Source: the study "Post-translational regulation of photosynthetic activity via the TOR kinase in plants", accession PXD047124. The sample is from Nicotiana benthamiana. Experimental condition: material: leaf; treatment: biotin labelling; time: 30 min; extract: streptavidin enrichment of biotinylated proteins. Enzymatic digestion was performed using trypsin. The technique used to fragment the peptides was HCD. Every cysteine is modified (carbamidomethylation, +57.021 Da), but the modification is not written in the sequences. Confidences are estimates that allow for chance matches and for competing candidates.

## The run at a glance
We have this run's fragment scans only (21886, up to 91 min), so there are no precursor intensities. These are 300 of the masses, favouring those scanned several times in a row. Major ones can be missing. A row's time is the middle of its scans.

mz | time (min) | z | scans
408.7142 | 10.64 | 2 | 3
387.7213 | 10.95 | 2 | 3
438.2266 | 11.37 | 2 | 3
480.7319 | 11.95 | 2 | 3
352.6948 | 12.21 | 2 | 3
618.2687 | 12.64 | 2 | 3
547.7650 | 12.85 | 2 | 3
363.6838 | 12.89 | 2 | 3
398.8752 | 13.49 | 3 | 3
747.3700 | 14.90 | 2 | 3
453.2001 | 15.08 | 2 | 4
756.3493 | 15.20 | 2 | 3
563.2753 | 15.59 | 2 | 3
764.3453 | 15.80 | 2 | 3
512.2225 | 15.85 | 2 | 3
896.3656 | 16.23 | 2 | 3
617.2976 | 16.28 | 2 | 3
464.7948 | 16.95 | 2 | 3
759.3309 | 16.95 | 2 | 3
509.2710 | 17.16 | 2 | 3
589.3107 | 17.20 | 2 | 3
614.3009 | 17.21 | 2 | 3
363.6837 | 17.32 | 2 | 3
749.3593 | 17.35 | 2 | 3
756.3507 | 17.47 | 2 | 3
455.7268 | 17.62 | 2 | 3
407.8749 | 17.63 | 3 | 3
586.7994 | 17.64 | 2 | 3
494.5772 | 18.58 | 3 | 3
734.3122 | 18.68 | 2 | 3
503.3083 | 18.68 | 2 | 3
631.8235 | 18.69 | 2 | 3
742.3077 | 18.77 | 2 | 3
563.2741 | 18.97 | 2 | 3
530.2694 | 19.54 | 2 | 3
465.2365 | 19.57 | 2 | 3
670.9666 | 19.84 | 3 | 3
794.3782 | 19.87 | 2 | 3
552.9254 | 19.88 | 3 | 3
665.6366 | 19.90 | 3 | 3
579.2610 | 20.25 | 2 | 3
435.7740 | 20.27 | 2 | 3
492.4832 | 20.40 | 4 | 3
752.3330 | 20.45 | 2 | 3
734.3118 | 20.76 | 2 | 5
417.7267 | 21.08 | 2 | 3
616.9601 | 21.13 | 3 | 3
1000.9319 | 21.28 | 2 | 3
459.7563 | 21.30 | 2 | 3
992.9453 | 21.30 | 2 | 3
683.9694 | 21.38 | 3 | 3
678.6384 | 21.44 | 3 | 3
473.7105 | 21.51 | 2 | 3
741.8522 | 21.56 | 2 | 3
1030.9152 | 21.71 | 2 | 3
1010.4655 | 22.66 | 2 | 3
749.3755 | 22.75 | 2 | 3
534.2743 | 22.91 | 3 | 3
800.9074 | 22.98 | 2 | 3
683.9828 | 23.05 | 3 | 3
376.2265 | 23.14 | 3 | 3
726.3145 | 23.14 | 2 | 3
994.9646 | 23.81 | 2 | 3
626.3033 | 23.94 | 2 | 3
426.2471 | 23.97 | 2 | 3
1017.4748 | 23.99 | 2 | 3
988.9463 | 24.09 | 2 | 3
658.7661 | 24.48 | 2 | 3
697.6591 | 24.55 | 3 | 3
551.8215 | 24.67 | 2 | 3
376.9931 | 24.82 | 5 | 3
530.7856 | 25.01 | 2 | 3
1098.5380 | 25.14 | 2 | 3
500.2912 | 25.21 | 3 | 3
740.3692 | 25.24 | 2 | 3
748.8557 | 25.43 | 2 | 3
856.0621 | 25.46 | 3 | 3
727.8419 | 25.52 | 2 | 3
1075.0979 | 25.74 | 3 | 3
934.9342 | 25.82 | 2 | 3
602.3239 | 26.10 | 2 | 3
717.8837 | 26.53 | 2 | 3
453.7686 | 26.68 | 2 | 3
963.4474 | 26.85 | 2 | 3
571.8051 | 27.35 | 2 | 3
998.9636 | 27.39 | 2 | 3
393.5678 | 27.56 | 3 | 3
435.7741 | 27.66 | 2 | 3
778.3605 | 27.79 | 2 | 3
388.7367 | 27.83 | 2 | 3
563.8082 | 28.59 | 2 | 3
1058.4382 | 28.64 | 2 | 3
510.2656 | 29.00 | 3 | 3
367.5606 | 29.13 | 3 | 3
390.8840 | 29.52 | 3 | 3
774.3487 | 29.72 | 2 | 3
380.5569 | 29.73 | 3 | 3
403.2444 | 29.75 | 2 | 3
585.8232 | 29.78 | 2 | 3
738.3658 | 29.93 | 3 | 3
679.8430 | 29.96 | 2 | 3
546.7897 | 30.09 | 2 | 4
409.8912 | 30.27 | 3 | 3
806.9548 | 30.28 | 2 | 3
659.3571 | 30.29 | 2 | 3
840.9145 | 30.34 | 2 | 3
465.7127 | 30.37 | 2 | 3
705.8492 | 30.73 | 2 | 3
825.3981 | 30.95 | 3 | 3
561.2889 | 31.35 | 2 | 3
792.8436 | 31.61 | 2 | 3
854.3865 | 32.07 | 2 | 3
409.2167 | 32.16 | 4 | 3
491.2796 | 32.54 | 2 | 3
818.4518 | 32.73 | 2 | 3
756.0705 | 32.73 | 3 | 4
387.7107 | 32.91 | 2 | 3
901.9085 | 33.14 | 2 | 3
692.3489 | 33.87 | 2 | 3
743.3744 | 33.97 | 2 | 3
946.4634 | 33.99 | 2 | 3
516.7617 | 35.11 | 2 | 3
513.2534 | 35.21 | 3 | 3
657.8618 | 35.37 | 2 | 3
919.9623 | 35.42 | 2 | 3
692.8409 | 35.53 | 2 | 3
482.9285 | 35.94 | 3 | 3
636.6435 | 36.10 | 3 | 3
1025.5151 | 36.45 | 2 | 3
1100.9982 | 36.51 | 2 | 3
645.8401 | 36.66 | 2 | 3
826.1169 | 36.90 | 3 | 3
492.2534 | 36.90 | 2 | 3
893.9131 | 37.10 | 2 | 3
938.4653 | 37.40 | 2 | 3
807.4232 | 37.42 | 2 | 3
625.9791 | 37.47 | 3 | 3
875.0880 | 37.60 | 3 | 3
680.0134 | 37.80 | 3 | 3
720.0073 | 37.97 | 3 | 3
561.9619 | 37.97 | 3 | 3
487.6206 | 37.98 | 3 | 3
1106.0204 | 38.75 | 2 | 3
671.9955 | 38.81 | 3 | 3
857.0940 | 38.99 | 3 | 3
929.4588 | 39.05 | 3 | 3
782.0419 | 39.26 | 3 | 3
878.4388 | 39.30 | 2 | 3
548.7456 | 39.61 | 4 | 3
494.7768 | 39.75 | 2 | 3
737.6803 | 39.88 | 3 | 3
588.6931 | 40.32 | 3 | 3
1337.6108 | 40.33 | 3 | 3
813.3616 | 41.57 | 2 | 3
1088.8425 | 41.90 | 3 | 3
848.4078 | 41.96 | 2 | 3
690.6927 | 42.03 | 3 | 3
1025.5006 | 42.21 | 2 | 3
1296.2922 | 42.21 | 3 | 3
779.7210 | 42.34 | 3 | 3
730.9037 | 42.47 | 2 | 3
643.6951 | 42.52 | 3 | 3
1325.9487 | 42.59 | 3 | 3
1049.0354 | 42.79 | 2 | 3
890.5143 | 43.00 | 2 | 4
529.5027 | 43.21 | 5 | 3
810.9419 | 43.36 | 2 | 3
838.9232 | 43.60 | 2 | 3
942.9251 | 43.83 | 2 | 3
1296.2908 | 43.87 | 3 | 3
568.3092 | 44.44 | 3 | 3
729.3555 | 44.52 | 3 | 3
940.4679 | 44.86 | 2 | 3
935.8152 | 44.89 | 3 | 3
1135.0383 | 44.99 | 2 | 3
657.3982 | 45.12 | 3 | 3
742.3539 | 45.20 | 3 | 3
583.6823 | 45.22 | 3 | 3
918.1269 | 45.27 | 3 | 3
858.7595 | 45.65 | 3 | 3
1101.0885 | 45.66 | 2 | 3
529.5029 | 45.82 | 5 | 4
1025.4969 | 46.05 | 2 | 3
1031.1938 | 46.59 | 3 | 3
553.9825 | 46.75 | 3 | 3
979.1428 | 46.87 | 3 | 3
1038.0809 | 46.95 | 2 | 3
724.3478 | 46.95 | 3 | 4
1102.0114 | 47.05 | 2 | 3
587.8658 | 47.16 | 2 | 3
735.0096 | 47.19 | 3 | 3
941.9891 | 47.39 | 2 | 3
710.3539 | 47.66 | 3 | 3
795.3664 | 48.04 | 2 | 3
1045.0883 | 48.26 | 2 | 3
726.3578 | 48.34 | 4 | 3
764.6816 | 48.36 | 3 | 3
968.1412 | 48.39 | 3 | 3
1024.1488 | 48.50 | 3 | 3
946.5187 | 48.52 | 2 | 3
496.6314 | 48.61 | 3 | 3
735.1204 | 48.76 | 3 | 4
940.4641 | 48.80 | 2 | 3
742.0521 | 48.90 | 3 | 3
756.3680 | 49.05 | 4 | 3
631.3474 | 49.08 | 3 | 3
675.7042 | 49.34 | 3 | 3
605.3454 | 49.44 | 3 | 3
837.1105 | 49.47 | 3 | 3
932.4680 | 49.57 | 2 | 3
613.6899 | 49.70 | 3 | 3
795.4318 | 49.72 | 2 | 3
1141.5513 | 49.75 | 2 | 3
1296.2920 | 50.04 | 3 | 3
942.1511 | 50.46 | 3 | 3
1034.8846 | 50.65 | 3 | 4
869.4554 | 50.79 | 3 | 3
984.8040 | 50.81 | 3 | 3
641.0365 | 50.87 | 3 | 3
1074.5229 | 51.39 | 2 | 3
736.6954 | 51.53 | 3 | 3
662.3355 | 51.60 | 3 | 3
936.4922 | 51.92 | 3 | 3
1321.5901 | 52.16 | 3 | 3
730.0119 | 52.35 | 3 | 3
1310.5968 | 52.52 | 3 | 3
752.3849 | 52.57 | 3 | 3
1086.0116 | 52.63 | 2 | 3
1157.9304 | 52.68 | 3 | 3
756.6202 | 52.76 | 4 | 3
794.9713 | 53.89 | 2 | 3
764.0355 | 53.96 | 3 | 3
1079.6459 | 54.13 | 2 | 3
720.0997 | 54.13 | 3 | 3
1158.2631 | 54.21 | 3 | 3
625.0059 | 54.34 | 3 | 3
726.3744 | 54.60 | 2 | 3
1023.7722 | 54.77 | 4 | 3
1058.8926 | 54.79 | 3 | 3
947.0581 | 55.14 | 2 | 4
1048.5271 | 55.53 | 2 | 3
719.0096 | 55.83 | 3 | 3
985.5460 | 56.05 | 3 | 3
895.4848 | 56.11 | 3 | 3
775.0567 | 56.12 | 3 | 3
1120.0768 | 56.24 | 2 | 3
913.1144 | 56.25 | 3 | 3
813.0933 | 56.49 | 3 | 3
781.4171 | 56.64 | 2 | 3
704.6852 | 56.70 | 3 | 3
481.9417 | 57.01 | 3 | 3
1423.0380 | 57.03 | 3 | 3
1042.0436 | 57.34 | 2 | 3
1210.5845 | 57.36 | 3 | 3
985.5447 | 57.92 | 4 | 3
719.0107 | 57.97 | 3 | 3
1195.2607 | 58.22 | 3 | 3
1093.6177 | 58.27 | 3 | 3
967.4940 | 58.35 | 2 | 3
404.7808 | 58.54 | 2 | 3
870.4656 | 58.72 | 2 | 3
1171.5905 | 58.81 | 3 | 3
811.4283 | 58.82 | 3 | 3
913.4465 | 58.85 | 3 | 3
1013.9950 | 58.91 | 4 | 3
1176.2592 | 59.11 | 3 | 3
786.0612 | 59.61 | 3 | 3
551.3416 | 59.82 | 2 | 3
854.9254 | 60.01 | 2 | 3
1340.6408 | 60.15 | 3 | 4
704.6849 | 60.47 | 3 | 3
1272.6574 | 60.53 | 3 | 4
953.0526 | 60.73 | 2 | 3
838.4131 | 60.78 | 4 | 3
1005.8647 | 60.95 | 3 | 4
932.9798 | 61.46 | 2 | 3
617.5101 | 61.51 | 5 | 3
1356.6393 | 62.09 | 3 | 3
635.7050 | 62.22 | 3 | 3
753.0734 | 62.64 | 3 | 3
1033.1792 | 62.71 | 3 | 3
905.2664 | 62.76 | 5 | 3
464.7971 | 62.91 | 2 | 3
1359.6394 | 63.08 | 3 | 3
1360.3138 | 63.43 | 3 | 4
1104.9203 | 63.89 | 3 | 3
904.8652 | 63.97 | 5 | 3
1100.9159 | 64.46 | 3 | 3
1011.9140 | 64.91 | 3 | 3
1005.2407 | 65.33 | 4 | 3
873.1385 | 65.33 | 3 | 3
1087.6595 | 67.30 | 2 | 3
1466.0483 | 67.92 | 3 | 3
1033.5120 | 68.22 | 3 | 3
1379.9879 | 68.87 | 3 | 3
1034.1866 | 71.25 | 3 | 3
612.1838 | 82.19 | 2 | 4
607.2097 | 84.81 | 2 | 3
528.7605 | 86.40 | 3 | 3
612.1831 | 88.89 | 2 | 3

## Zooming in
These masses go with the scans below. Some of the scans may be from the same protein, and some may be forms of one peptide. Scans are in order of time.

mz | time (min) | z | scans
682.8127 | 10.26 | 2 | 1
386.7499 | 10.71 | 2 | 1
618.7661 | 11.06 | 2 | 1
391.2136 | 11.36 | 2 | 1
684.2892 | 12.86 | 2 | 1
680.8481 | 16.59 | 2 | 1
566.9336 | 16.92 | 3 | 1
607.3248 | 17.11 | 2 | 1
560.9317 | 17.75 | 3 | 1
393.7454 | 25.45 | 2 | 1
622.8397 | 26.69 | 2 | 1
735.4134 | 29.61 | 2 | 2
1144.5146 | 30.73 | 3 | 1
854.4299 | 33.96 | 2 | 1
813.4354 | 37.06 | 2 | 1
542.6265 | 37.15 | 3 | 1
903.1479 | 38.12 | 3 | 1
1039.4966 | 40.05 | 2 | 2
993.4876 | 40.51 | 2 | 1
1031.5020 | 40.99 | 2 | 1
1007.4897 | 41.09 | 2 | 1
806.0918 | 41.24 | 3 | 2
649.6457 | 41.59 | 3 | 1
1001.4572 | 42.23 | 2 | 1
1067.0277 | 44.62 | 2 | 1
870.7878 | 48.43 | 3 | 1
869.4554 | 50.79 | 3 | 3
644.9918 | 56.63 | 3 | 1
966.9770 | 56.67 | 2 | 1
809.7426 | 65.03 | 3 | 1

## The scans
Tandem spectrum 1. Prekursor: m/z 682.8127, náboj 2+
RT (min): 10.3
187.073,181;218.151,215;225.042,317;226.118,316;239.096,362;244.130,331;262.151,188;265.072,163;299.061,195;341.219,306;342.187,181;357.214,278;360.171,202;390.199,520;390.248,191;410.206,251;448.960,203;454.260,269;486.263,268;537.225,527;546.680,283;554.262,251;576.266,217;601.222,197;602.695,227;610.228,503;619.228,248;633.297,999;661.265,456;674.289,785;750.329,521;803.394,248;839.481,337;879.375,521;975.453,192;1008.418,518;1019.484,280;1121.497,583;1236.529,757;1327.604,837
ID: KDIEESSADNEK
Confidence: very strong
Also possible: none close
From: Endoplasmin homolog (LOC104238753, A0A1U7XKW4, Nicotiana sylvestris)
Annotation:
226.118,b2-H2O+
244.130,b2+
357.214,b3+
390.199,y3+
486.263,b4+
576.266,y5+
750.329,y7+
879.375,y8+
1008.418,y9+
1121.497,y10+
1236.529,y11+

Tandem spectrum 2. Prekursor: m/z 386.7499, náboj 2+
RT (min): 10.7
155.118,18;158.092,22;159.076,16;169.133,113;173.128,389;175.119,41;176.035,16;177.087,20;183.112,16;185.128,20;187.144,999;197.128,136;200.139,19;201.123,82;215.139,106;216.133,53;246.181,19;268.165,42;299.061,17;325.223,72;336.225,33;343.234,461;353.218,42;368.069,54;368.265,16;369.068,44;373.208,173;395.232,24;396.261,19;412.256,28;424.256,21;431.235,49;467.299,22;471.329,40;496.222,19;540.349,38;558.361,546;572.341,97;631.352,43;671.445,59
ID: TISKPVK
Confidence: very strong
Also possible: none close
From: Glutamine synthetase (LOC107766022, A0A1S3XKM0, Nicotiana tabacum)
Annotation:
173.128,int(IS-CO)
183.112,int(IS-H2O)
187.144,a2+
197.128,b2-H2O+
201.123,int(IS)
215.139,b2+
216.133,int(SK)
246.181,y2+
325.223,y3-H2O+
336.225,y6++
343.234,y3+
412.256,b4-H2O+
471.329,y4+
540.349,y5-H2O+
558.361,y5+
671.445,y6+

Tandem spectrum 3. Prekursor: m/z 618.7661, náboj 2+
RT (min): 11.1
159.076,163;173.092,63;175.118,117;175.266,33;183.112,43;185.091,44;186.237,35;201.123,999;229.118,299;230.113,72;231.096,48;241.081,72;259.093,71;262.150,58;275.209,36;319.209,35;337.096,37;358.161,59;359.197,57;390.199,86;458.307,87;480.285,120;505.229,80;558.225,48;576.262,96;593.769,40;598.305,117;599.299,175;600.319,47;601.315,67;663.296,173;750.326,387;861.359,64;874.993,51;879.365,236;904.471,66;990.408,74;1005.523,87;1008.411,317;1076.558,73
Relative to scan 1, this peptide measures about 128.09 Da lighter. The peaks in common include that scan's y3+, y5+, y7+, y8+ and y9+. Shifted by that mass: scan 1's b3+ to 229.118 (b2+ here), b4+ to 358.161 (b3+ here).
ID: DIEESSADNEK
Confidence: very strong
Also possible: none close
From: Endoplasmin homolog (LOC104238753, A0A1U7XKW4, Nicotiana sylvestris)
Annotation:
159.076,int(SA)
201.123,a2+
229.118,b2+
231.096,int(EE-CO)
241.081,int(EE-H2O)
259.093,int(EE)
358.161,b3+
390.199,y3+
505.229,y4+
576.262,y5+
663.296,y6+
750.326,y7+
861.359,y8-H2O+
879.365,y8+
990.408,y9-H2O+
1008.411,y9+

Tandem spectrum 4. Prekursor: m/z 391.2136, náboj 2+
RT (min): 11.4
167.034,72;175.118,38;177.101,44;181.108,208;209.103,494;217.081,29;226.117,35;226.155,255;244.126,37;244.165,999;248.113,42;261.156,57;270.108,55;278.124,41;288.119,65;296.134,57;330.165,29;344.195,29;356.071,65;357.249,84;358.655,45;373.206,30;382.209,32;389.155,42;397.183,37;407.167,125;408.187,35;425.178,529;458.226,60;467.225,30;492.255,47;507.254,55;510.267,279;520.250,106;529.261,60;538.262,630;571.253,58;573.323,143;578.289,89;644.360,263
ID: HASELPK
Confidence: very strong
Also possible: none close
From: Glutamine synthetase (LOC107766022, A0A1S3XKM0, Nicotiana tabacum)
Annotation:
181.108,a2+
209.103,b2+
217.081,int(SE)
226.155,y2-H2O+
244.165,y2+
270.108,int(ASE-H2O)
278.124,b3-H2O+
288.119,int(ASE)
296.134,b3+
330.165,int(SEL)
357.249,y3+
382.209,prec-H2O++
397.183,a4+
407.167,b4-H2O+
425.178,b4+
510.267,a5+
520.250,b5-H2O+
538.262,b5+
573.323,y5+
644.360,y6+

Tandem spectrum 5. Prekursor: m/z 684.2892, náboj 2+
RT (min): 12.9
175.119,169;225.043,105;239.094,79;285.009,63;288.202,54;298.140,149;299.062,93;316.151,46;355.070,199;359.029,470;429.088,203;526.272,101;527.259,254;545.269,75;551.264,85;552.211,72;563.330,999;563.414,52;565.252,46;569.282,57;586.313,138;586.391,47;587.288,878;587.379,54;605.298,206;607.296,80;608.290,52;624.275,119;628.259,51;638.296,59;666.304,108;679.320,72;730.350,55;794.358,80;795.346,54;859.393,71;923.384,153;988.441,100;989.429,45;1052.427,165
ID: DSIEEDQSM(+15.99)AAR
Confidence: very strong
Also possible: none close
From: Villin-3-like (LOC104245759, A0A1U7YCN8, Nicotiana sylvestris)
Annotation:
175.119,y1+
298.140,b3-H2O+
316.151,b3+
551.264,y5+
679.320,y6+
730.350,y7-CH4SO+
794.358,y7+
859.393,y8-CH4SO+
923.384,y8+
988.441,y9-CH4SO+
1052.427,y9+

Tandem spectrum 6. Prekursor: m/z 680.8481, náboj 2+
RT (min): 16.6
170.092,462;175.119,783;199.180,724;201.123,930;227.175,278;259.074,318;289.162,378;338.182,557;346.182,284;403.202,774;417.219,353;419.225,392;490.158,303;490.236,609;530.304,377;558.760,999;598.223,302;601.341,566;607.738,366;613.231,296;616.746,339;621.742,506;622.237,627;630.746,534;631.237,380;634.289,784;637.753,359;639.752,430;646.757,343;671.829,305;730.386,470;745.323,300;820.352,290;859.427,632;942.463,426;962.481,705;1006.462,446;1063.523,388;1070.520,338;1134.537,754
ID: IIQM(+15.99)EEAIQNR
Confidence: very strong
Also possible: none close
From: Diphosphomevalonate decarboxylase (LOC107817230, A0A1S4CBJ6, Nicotiana tabacum)
Annotation:
175.119,y1+
199.180,a2+
227.175,b2+
289.162,y2+
417.219,y3+
530.304,y4+
558.760,y9-H2O++
601.341,y5+
730.386,y6+
859.427,y7+
942.463,y8-CH4SO+
1006.462,y8+
1070.520,y9-CH4SO+

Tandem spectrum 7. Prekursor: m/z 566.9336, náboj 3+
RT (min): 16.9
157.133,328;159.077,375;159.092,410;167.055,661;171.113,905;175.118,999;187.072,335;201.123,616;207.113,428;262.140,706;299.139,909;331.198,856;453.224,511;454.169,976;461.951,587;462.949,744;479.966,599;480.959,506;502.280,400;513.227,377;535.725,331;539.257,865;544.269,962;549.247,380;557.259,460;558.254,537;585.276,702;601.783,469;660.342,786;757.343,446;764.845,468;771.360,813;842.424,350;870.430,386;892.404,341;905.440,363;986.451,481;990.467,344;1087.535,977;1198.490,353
ID: AVYYDPETGKEDPSK
Confidence: strong
Also possible: none close
From: Ferredoxin--NADP reductase, root-type isozyme, chloroplastic (O04397, Nicotiana tabacum)
Annotation:
171.113,b2+
331.198,y3+
544.269,y10++
557.259,y5-H2O+
601.783,y11++
764.845,y13++
990.467,y9+
1087.535,y10+

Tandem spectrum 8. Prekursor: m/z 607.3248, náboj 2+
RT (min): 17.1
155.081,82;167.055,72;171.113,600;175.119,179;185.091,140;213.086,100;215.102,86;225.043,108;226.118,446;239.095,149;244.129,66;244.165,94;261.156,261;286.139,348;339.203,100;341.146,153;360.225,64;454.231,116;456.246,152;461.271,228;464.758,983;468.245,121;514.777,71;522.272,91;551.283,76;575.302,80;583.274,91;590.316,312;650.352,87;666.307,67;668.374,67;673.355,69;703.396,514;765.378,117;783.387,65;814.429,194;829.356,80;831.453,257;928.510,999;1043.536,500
ID: AVDPQLETVNK
Confidence: very strong
Also possible: none close
From: D-glycerate 3-kinase, chloroplastic (LOC104239031, A0A1U7XQG9, Nicotiana sylvestris)
Annotation:
171.113,b2+
185.091,int(DP-CO)
213.086,int(DP)
215.102,int(VD)
226.118,int(PQ)
244.129,y2-NH3+
261.156,y2+
286.139,b3+
339.203,int(PQL)
341.146,int(DPQ)
360.225,y3+
454.231,int(DPQL)
456.246,y8-NH3++
461.271,y4+
464.758,y8++
468.245,int(PQLE)
522.272,y9++
590.316,y5+
703.396,y6+
814.429,y7-NH3+
831.453,y7+
928.510,y8+
1043.536,y9+

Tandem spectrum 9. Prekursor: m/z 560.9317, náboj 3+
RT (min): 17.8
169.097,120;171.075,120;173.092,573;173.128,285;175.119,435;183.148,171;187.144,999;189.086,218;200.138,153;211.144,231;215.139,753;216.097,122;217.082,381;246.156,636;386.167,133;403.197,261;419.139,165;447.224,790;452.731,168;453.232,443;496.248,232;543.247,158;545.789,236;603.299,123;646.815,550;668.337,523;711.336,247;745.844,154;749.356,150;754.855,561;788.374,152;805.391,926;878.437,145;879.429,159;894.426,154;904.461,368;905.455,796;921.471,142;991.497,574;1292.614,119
ID: TASESDVSVHSTFASR
Confidence: very strong
Also possible: none close
From: a variant or close relative of Glutamate decarboxylase (LOC104229813, A0A1U7X1S0, Nicotiana sylvestris)
Annotation:
171.075,int(ST-H2O)
173.092,b2+
175.119,y1+
189.086,int(ST)
217.082,int(SE)
403.197,y7++
419.139,int(SESD)
452.731,y8++
496.248,y9++
545.789,y10++
603.299,y11++
646.815,y12++
668.337,y6+
711.336,y13++
745.844,y14-H2O++
754.855,y14++
788.374,y7-NH3+
805.391,y7+
904.461,y8+
991.497,y9+
1292.614,y12+

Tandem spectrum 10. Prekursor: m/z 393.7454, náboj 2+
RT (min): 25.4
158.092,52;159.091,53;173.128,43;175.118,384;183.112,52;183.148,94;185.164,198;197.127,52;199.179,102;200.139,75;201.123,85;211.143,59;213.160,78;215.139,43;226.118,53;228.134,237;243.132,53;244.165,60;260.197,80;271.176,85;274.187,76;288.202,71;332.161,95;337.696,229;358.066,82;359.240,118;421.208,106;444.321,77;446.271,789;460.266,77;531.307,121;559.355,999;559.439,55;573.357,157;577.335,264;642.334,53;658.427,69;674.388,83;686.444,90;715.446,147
ID: AGVLSALR
Confidence: strong
Also possible: none close
From: Very-long-chain (3R)-3-hydroxyacyl-CoA dehydratase (LOC104220473, A0A1U7W4U8, Nicotiana sylvestris)
Annotation:
158.092,y1-NH3+
173.128,int(LS-CO)
175.118,y1+
183.112,int(LS-H2O)
185.164,int(VL-CO)
200.139,a3+
201.123,int(LS)
213.160,int(VL)
228.134,b3+
271.176,y2-NH3+
288.202,y2+
359.240,y3+
446.271,y4+
559.355,y5+
658.427,y6+
715.446,y7+

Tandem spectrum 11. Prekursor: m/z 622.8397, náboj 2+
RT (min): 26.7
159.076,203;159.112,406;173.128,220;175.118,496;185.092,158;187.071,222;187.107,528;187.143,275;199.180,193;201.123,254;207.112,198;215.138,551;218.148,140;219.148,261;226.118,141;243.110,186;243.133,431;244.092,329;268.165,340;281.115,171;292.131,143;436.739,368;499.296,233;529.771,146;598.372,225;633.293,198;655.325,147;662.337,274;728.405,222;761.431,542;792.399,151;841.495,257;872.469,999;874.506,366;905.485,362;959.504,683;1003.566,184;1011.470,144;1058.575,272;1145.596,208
ID: VSVSPLSLEDAK
Confidence: very strong
Also possible: none close
From: Ferredoxin--NADP reductase, root-type isozyme, chloroplastic (O04397, Nicotiana tabacum)
Annotation:
159.112,a2+
187.107,b2+
201.123,y2-NH3+
218.148,y2+
268.165,b3-H2O+
436.739,y8++
655.325,int(PLSLED)
662.337,y6+
872.469,y8+
959.504,y9+
1058.575,y10+
1145.596,y11+

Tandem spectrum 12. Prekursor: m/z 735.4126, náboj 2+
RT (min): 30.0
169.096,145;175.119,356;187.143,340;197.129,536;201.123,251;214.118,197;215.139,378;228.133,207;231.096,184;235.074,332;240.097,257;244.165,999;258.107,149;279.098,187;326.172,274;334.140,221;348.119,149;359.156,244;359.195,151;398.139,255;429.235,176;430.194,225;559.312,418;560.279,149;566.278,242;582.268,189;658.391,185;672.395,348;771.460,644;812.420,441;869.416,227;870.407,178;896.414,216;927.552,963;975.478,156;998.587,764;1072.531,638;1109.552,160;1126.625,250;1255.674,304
ID: ITEQAGVVLSLDPK
Confidence: very strong
Also possible: none close
From: Glutamine synthetase (LOC107766022, A0A1S3XKM0, Nicotiana tabacum)
Annotation:
187.143,a2+
197.129,b2-H2O+
201.123,int(LS)
215.139,b2+
228.133,int(AGV)
231.096,int(TE)
240.097,int(EQ-H2O)
244.165,y2+
258.107,int(EQ)
326.172,b3-H2O+
359.156,int(TEQ)
359.195,y3+
429.235,int(LSLD)
430.194,int(TEQA)
559.312,y5+
672.395,y6+
771.460,y7+
927.552,y9+
998.587,y10+
1126.625,y11+
1255.674,y12+

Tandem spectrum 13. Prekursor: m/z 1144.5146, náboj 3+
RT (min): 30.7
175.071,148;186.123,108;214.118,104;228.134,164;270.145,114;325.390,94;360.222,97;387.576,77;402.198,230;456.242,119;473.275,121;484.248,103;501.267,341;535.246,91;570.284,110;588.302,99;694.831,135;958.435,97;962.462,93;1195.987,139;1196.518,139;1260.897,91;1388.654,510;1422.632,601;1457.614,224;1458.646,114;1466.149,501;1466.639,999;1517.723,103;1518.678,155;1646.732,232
ID: not identified

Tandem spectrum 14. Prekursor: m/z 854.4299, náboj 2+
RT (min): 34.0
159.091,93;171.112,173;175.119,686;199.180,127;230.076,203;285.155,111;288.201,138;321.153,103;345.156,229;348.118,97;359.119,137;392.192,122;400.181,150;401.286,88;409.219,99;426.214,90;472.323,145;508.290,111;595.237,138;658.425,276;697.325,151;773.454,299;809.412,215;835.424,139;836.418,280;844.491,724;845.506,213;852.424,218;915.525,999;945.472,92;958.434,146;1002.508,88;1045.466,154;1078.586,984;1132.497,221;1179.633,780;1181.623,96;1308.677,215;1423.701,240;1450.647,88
ID: GLNDETYAADSVALIR
Confidence: very strong
Also possible: none close
From: Villin-3-like (LOC104245759, A0A1U7YCN8, Nicotiana sylvestris)
Annotation:
171.112,b2+
175.119,y1+
230.076,int(ND)
285.155,b3+
288.201,y2+
359.119,int(NDE)
400.181,b4+
401.286,y3+
472.323,y4+
658.425,y6+
773.454,y7+
844.491,y8+
915.525,y9+
1078.586,y10+
1179.633,y11+
1308.677,y12+
1423.701,y13+

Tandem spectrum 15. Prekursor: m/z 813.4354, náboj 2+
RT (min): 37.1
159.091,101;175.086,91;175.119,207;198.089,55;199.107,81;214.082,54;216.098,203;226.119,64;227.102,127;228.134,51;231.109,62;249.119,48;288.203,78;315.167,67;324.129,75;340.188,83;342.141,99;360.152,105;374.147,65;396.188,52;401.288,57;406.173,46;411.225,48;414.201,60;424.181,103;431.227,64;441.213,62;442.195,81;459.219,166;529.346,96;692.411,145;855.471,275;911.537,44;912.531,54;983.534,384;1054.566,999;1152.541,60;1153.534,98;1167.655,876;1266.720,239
ID: GSSQVIAQYYQLIR
Confidence: very strong
Also possible: none close
From: Glutamate decarboxylase (LOC104229813, A0A1U7X1S0, Nicotiana sylvestris)
Annotation:
175.119,y1+
198.089,int(SQ-H2O)
214.082,b3-H2O+
216.098,int(SQ)
228.134,int(QV)
288.203,y2+
315.167,int(SQV)
342.141,b4-H2O+
360.152,b4+
401.288,y3+
431.227,a5+
441.213,b5-H2O+
442.195,b5-NH3+
459.219,b5+
529.346,y4+
692.411,y5+
855.471,y6+
983.534,y7+
1054.566,y8+
1167.655,y9+
1266.720,y10+

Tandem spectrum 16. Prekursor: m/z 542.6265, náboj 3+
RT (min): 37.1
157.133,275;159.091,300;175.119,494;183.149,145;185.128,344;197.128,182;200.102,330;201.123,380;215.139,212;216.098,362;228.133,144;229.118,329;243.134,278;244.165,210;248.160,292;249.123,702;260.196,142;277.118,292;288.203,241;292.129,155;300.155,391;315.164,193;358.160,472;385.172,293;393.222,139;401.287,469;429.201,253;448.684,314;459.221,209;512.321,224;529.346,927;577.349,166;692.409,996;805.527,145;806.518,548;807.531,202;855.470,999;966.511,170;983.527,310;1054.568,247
Same neutral mass as scan 15, at another charge and at about the same time. Recurring here: scan 15's y1+, y2+, y3+, y4+, y5+, y6+, y7+ and y8+.
ID: GSSQVIAQYYQLIR
Confidence: very strong
Also possible: none close
From: Glutamate decarboxylase (LOC104229813, A0A1U7X1S0, Nicotiana sylvestris)
Annotation:
175.119,y1+
288.203,y2+
315.164,int(SQV)
401.287,y3+
459.221,b5+
512.321,y4-NH3+
529.346,y4+
692.409,y5+
855.470,y6+
966.511,y7-NH3+
983.527,y7+
1054.568,y8+

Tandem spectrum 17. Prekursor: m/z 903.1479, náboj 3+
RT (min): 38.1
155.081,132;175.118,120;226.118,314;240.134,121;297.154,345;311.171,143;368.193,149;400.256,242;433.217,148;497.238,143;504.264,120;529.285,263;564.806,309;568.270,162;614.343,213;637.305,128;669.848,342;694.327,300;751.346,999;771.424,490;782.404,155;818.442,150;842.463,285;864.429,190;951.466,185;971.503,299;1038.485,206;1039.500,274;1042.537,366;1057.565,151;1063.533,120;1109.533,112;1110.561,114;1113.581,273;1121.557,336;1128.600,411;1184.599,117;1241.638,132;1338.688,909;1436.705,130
ID: LGVTAASFAPAAVAAAPGAAAEAPAVVEEK
Confidence: strong
Also possible: none close
From: a variant or close relative of Large ribosomal subunit protein bL12c (P36688, Nicotiana sylvestris)
Annotation:
226.118,int(APG)
240.134,int(APA)
297.154,int(AAPG)
311.171,int(APAA)
368.193,int(PGAAA)
497.238,int(PGAAAE)
504.264,y4+
669.848,y14++
771.424,y7+
818.442,b9+
842.463,y8+
971.503,y9+
1042.537,y10+
1057.565,b12+
1113.581,y11+
1184.599,y12+
1241.638,y13+
1338.688,y14+

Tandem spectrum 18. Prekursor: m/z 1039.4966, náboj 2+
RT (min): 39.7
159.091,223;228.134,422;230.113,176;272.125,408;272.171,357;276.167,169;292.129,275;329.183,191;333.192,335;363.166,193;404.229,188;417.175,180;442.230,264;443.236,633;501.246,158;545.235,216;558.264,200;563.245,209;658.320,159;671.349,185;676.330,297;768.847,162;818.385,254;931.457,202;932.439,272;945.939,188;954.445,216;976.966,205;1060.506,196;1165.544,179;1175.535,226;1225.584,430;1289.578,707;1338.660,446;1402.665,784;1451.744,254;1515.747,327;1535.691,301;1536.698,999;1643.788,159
ID: EAAYQIINDELM(+15.99)LDGNPR
Confidence: very strong
Also possible: none close
From: Glutamate decarboxylase (LOC104229813, A0A1U7X1S0, Nicotiana sylvestris)
Annotation:
228.134,int(IN)
272.125,b3+
272.171,y2+
292.129,int(YQ)
363.166,int(AYQ)
417.175,b4-H2O+
443.236,y4+
545.235,b5-H2O+
558.264,y5+
563.245,b5+
658.320,b6-H2O+
671.349,y6+
676.330,b6+
818.385,y7+
931.457,y8+
1060.506,y9+
1175.535,y10+
1225.584,y11-CH4SO+
1289.578,y11+
1338.660,y12-CH4SO+
1402.665,y12+
1451.744,y13-CH4SO+
1515.747,y13+
1643.788,y14+

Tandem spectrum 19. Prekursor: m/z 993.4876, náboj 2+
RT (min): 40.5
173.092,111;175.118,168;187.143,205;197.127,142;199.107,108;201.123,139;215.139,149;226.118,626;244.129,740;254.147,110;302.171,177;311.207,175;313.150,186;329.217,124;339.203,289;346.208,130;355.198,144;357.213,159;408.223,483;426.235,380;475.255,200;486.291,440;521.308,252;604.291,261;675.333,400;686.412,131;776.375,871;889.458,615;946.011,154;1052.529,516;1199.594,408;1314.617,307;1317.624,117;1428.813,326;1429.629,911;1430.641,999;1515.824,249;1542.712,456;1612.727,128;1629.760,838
ID: AATLSIDDFYLTAEEQAK
Confidence: very strong
Also possible: none close
From: D-glycerate 3-kinase, chloroplastic (LOC104239031, A0A1U7XQG9, Nicotiana sylvestris)
Annotation:
173.092,int(AT)
187.143,int(TL-CO)
197.127,int(TL-H2O)
201.123,y2-NH3+
215.139,int(TL)
226.118,b3-H2O+
244.129,b3+
302.171,int(TLS)
329.217,a4+
339.203,b4-H2O+
346.208,y3+
357.213,b4+
426.235,b5-H2O+
475.255,y4+
604.291,y5+
675.333,y6+
776.375,y7+
889.458,y8+
1052.529,y9+
1199.594,y10+
1314.617,y11+
1429.629,y12+
1430.641,y12+ isotope
1542.712,y13+
1612.727,y14-NH3+
1629.760,y14+

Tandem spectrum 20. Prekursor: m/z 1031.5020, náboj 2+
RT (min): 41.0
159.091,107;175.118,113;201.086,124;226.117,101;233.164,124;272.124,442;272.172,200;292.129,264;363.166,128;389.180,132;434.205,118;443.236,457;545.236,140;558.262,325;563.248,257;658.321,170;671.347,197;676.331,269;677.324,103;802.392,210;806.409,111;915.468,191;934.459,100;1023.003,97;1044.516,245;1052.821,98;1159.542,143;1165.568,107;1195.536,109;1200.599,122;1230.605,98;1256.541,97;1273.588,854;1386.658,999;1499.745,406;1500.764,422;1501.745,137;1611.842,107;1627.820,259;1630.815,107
Against scan 18, the neutral mass is about 15.99 Da lighter. Shared peaks include that scan's b3+, b5+, b6+, y2+, y4+, y5+ and y6+. Shifted by that mass: that scan's y7+ to 802.392, y8+ to 915.468, y9+ to 1044.516, y10+ to 1159.542, y11+ to 1273.588.
ID: EAAYQIINDELMLDGNPR
Confidence: very strong
Also possible: none close
From: Glutamate decarboxylase (LOC104229813, A0A1U7X1S0, Nicotiana sylvestris)
Annotation:
175.118,y1+
201.086,b2+
272.124,b3+
272.172,y2+
292.129,int(YQ)
363.166,int(AYQ)
434.205,int(AAYQ)
443.236,y4+
545.236,b5-H2O+
558.262,y5+
563.248,b5+
658.321,b6-H2O+
671.347,y6+
676.331,b6+
802.392,y7+
915.468,y8+
1044.516,y9+
1159.542,y10+
1256.541,y11-NH3+
1273.588,y11+
1386.658,y12+
1499.745,y13+
1627.820,y14+

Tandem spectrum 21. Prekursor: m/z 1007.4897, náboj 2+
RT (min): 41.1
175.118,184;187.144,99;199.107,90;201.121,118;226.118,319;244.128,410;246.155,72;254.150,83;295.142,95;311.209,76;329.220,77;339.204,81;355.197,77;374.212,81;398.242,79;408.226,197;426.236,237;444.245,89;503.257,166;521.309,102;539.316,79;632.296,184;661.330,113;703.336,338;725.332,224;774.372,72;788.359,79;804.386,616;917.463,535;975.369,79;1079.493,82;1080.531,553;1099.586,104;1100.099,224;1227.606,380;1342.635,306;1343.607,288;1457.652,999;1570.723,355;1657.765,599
ID: unassigned

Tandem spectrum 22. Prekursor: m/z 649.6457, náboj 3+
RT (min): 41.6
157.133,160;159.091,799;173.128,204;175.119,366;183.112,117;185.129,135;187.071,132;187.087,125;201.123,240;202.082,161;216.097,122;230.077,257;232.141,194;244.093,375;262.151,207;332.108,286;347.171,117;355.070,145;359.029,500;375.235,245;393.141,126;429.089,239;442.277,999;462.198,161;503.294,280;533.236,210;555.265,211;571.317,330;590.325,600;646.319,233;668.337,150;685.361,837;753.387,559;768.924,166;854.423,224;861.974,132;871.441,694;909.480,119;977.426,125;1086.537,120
ID: ADGAFAISEDVWNEPLGR
Confidence: very strong
Also possible: none close
From: Endoplasmin homolog (LOC104238753, A0A1U7XKW4, Nicotiana sylvestris)
Annotation:
157.133,int(AI-CO)
159.091,imm. W
173.128,int(IS-CO)
175.119,y1+
183.112,int(IS-H2O)
185.129,int(AI)
187.071,b2+
201.123,int(IS)
216.097,a3+
232.141,y2+
244.093,b3+
332.108,int(SED)
347.171,int(GAFA)
442.277,y4+
462.198,b5+
533.236,b6+
571.317,y5+
646.319,b7+
668.337,y6-NH3+
685.361,y6+
854.423,y7-NH3+
871.441,y7+
977.426,b10+

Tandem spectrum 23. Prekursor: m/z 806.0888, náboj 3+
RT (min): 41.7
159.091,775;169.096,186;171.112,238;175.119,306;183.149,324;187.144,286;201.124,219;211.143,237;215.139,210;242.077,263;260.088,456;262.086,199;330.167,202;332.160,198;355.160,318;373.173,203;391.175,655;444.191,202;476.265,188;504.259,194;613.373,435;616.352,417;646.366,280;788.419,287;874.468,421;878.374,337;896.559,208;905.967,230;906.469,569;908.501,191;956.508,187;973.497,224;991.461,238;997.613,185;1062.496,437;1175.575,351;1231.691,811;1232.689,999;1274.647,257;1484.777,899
ID: DGSIVNMSLPIILAIDDEDKEK at M+1
Confidence: strong
Also possible: none close
Annotation:
242.077,b3-H2O+
260.088,b3+
355.160,b4-H2O+
373.173,b4+
878.374,y7+
991.461,y8+
1062.496,y9+
1175.575,y10+

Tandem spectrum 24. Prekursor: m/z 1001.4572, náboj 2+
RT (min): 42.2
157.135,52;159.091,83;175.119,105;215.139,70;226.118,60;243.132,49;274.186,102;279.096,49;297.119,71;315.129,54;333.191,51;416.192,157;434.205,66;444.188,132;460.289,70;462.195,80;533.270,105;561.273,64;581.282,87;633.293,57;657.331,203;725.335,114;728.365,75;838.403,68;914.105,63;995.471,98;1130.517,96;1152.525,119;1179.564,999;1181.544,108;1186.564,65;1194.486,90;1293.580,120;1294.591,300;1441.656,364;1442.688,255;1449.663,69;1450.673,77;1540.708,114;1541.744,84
ID: EAGGFVFDPSGSEFDLTAR
Confidence: strong
Also possible: none close
From: Inositol-1-monophosphatase (LOC104225424, A0A1U7WA45, Nicotiana sylvestris)
Annotation:
175.119,y1+
215.139,int(LT)
297.119,b4-H2O+
315.129,b4+
434.205,a5+
444.188,b5-H2O+
460.289,y4+
462.195,b5+
533.270,a6+
561.273,b6+
581.282,y11-H2O++
995.471,y9+
1179.564,y11+
1294.591,y12+
1441.656,y13+
1540.708,y14+
Likely co-fragmented peptide: ALYFGGVYDTWAPGGGDVR (2+, m/z 1000.98): y2+ 274.186, y7+ 657.331, y8+ 728.365, y11+ 1130.517, y12+ 1293.580

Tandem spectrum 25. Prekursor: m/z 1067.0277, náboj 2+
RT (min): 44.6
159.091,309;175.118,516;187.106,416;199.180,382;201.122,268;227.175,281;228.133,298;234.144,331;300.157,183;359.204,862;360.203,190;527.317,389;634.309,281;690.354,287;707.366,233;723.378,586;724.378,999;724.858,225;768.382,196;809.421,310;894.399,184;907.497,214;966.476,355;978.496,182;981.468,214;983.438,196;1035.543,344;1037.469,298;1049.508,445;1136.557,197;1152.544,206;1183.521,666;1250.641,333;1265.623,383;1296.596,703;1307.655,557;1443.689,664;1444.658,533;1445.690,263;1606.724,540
ID: SVLNLYFLDSGDYSTVPSR
Confidence: very strong
Also possible: none close
From: Probable inactive purple acid phosphatase 29 isoform X1 (LOC104245036, A0A1U7YJ97, Nicotiana sylvestris)
Annotation:
175.118,y1+
187.106,b2+
359.204,y3+
527.317,b5+
809.421,y7+
981.468,y9+
1183.521,y11+
1296.596,y12+
1443.689,y13+
1606.724,y14+

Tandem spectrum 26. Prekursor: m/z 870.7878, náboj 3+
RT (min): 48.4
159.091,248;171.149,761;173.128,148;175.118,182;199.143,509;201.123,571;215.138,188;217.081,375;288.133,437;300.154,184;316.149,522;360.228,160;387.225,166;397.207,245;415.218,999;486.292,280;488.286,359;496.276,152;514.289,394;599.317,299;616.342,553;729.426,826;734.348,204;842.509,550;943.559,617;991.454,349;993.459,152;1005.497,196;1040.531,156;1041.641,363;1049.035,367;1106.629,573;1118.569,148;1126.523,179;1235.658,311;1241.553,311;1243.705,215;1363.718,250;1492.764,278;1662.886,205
ID: VVSEVPW(+3.99)FGIEQEYTLLQQNVK
Confidence: strong
Also possible: none close
From: Glutamine synthetase (LOC107766022, A0A1S3XKM0, Nicotiana tabacum)
Annotation:
159.091,imm. W
171.149,a2+
199.143,b2+
215.138,int(TL)
217.081,int(SE)
288.133,int(PW(+3.99))
300.154,int(GIE)
316.149,int(VSE)
360.228,y3+
387.225,a4+
397.207,b4-H2O+
415.218,b4+
486.292,a5+
488.286,y4+
496.276,b5-H2O+
514.289,b5+
599.317,y5-NH3+
616.342,y5+
729.426,y6+
734.348,int(PW(+3.99)FGIE)
842.509,y7+
943.559,y8+
1005.497,b9+
1040.531,y17-NH3++
1049.035,y17++
1106.629,y9+
1118.569,b10+
1235.658,y10+
1363.718,y11+
1492.764,y12+
1662.886,y14+

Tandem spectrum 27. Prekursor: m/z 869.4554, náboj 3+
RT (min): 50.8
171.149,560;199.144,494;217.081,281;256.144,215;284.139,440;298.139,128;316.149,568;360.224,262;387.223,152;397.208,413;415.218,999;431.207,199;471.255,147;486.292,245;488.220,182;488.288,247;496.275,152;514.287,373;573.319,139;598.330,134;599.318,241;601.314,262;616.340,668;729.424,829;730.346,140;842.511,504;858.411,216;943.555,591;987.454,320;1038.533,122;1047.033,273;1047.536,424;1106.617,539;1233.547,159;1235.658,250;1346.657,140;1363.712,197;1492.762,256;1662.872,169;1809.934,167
Compared with scan 26, the neutral mass is about 4.00 Da lighter. Shared peaks include that scan's y6+, y7+, y8+, y9+, y10+, y11+, y12+ and y14+. Shifted by that mass, divided by the ion's charge: that scan's y17++ to 1047.033.
ID: VVSEVPWFGIEQEYTLLQQNVK
Confidence: very strong
Also possible: none close
From: Glutamine synthetase (LOC107766022, A0A1S3XKM0, Nicotiana tabacum)
Annotation:
171.149,a2+
199.144,b2+
217.081,int(SE)
256.144,int(PW-CO)
284.139,int(PW)
298.139,int(VSE-H2O)
316.149,int(VSE)
360.224,y3+
387.223,a4+
397.208,b4-H2O+
415.218,b4+
431.207,int(PWF)
471.255,y4-NH3+
486.292,a5+
496.275,b5-H2O+
514.287,b5+
599.318,y5-NH3+
601.314,int(PWFGI)
616.340,y5+
729.424,y6+
842.511,y7+
943.555,y8+
1047.033,y17++
1047.536,y17++ isotope
1106.617,y9+
1235.658,y10+
1363.712,y11+
1492.762,y12+
1662.872,y14+
1809.934,y15+

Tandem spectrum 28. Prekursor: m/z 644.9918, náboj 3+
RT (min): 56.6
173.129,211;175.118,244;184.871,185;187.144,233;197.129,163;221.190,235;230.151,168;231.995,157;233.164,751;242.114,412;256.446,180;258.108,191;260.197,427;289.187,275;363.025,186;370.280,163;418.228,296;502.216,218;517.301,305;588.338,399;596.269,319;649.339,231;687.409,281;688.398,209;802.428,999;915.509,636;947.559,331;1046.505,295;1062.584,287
ID: (+42.01)-AQDGSLEQFLDVAVEAAK
Confidence: very strong
Also possible: none close
From: Inositol-1-monophosphatase (LOC104225424, A0A1U7WA45, Nicotiana sylvestris)
Annotation:
242.114,b2+
258.108,int(EQ)
289.187,y3+
418.228,y4+
517.301,y5+
588.338,y6+
596.269,b6-H2O+
687.409,y7+
802.428,y8+
915.509,y9+
1062.584,y10+

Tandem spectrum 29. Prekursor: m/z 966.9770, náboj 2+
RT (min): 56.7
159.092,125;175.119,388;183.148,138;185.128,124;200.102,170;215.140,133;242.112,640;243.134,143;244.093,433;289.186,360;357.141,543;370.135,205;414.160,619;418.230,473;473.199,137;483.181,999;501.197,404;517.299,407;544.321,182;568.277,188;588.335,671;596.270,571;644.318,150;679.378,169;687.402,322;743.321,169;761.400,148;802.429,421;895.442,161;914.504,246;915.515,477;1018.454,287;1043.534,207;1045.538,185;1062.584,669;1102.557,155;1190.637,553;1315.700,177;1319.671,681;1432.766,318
The same neutral mass as scan 28, in a different charge state and at about the same time. Shared peaks include scan 28's y3+, y4+, y5+, y6+, y7+, y8+, y9+ and y10+.
ID: (+42.01)-AQDGSLEQFLDVAVEAAK
Confidence: very strong
Also possible: none close
From: Inositol-1-monophosphatase (LOC104225424, A0A1U7WA45, Nicotiana sylvestris)
Annotation:
215.140,int(LE-CO)
242.112,b2+
243.134,int(LE)
244.093,int(QD)
289.186,y3+
357.141,b3+
414.160,b4+
418.230,y4+
473.199,a5+
483.181,b5-H2O+
501.197,b5+
517.299,y5+
588.335,y6+
596.270,b6-H2O+
687.402,y7+
743.321,b7+
802.429,y8+
915.515,y9+
1018.454,b9+
1062.584,y10+
1190.637,y11+
1319.671,y12+
1432.766,y13+

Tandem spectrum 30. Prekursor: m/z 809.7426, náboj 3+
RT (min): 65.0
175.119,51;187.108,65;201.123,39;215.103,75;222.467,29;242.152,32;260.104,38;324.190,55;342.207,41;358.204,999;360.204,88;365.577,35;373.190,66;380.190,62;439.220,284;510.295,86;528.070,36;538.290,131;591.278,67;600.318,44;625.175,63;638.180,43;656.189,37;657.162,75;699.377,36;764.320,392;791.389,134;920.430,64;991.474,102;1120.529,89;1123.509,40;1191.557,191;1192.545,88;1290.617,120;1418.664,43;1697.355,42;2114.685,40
ID: (-17.03)-QLVDVVGAMLQVAEAESLEEGTR
Confidence: very strong
Also possible: none close
From: Uncharacterized protein LOC107773903 (LOC107773903, A0AC58TJC0, Nicotiana tabacum)
Annotation:
175.119,y1+
324.190,b3+
373.190,int(MLQ)
439.220,b4+
510.295,a5+
538.290,b5+
591.278,y5+
791.389,y7+
920.430,y8+
991.474,y9+
1120.529,y10+
1191.557,y11+
1290.617,y12+
1418.664,y13+

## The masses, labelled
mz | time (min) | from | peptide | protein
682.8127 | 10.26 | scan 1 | KDIEESSADNEK | Endoplasmin homolog (A0A1U7XKW4)
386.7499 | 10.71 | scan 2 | TISKPVK | Glutamine synthetase (A0A1S3XKM0)
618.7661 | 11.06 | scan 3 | DIEESSADNEK | Endoplasmin homolog (A0A1U7XKW4)
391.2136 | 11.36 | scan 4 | HASELPK | Glutamine synthetase (A0A1S3XKM0)
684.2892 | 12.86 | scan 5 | DSIEEDQSM(+15.99)AAR | Villin-3-like (A0A1U7YCN8)
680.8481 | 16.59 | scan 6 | IIQM(+15.99)EEAIQNR | Diphosphomevalonate decarboxylase (A0A1S4CBJ6)
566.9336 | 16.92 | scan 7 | AVYYDPETGKEDPSK | Ferredoxin--NADP reductase, root-type isozyme, chloroplastic (O04397)
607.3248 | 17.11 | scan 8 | AVDPQLETVNK | D-glycerate 3-kinase, chloroplastic (A0A1U7XQG9)
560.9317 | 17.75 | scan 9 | TASESDVSVHSTFASR | a variant or close relative of Glutamate decarboxylase (A0A1U7X1S0)
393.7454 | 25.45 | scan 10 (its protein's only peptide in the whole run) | AGVLSALR | Very-long-chain (3R)-3-hydroxyacyl-CoA dehydratase (A0A1U7W4U8) (rests on one peptide)
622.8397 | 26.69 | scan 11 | VSVSPLSLEDAK | Ferredoxin--NADP reductase, root-type isozyme, chloroplastic (O04397)
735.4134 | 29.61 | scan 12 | ITEQAGVVLSLDPK | Glutamine synthetase (A0A1S3XKM0)
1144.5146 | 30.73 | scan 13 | no label | -
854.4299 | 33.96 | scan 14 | GLNDETYAADSVALIR | Villin-3-like (A0A1U7YCN8)
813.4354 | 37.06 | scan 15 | GSSQVIAQYYQLIR | Glutamate decarboxylase (A0A1U7X1S0)
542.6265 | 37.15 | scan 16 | GSSQVIAQYYQLIR | Glutamate decarboxylase (A0A1U7X1S0)
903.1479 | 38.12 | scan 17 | LGVTAASFAPAAVAAAPGAAAEAPAVVEEK | a variant or close relative of Large ribosomal subunit protein bL12c (P36688)
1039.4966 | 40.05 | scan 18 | EAAYQIINDELM(+15.99)LDGNPR | Glutamate decarboxylase (A0A1U7X1S0)
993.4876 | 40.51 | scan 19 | AATLSIDDFYLTAEEQAK | D-glycerate 3-kinase, chloroplastic (A0A1U7XQG9)
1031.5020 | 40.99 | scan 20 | EAAYQIINDELMLDGNPR | Glutamate decarboxylase (A0A1U7X1S0)
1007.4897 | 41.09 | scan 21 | no label | -
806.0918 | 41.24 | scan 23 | DGSIVNMSLPIILAIDDEDKEK at M+1 | -
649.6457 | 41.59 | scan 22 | ADGAFAISEDVWNEPLGR | Endoplasmin homolog (A0A1U7XKW4)
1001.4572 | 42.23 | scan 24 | EAGGFVFDPSGSEFDLTAR | Inositol-1-monophosphatase (A0A1U7WA45)
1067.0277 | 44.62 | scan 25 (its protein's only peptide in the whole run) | SVLNLYFLDSGDYSTVPSR | Probable inactive purple acid phosphatase 29 isoform X1 (A0A1U7YJ97) (rests on one peptide)
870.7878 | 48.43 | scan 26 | VVSEVPW(+3.99)FGIEQEYTLLQQNVK | Glutamine synthetase (A0A1S3XKM0)
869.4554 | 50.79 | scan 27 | VVSEVPWFGIEQEYTLLQQNVK | Glutamine synthetase (A0A1S3XKM0)
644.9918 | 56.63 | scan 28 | (+42.01)-AQDGSLEQFLDVAVEAAK | Inositol-1-monophosphatase (A0A1U7WA45)
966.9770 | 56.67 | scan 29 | (+42.01)-AQDGSLEQFLDVAVEAAK | Inositol-1-monophosphatase (A0A1U7WA45)
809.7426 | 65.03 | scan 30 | (-17.03)-QLVDVVGAMLQVAEAESLEEGTR | Uncharacterized protein LOC107773903 (A0AC58TJC0)

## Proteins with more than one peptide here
- Scans 1, 3 and 22: 3 peptides of Endoplasmin homolog (LOC104238753, A0A1U7XKW4, Nicotiana sylvestris). These scans cover residues 228-245 and 499-510 of its 811 residues.
- Scans 2, 4, 12, 26 and 27: 4 peptides of Glutamine synthetase (LOC107766022, A0A1S3XKM0, Nicotiana tabacum). These scans cover residues 99-112, 179-200 and 284-297 of its 432 residues.
- Scans 5 and 14: 2 peptides of Villin-3-like (LOC104245759, A0A1U7YCN8, Nicotiana sylvestris). These scans cover residues 443-454 and 507-522 of its 950 residues.
- Scans 7 and 11: 2 peptides of Ferredoxin--NADP reductase, root-type isozyme, chloroplastic (O04397, Nicotiana tabacum). These scans cover residues 70-81 and 176-190 of its 375 residues.
- Scans 8 and 19: 2 peptides of D-glycerate 3-kinase, chloroplastic (LOC104239031, A0A1U7XQG9, Nicotiana sylvestris). These scans cover residues 237-254 and 347-357 of its 454 residues.
- Scans 9, 15, 16, 18 and 20: 3 peptides of Glutamate decarboxylase (LOC104229813, A0A1U7X1S0, Nicotiana sylvestris) or of its close relatives.
- Scans 24, 28 and 29: 2 peptides of Inositol-1-monophosphatase (LOC104225424, A0A1U7WA45, Nicotiana sylvestris). These scans cover residues 2-19 and 231-249 of its 270 residues.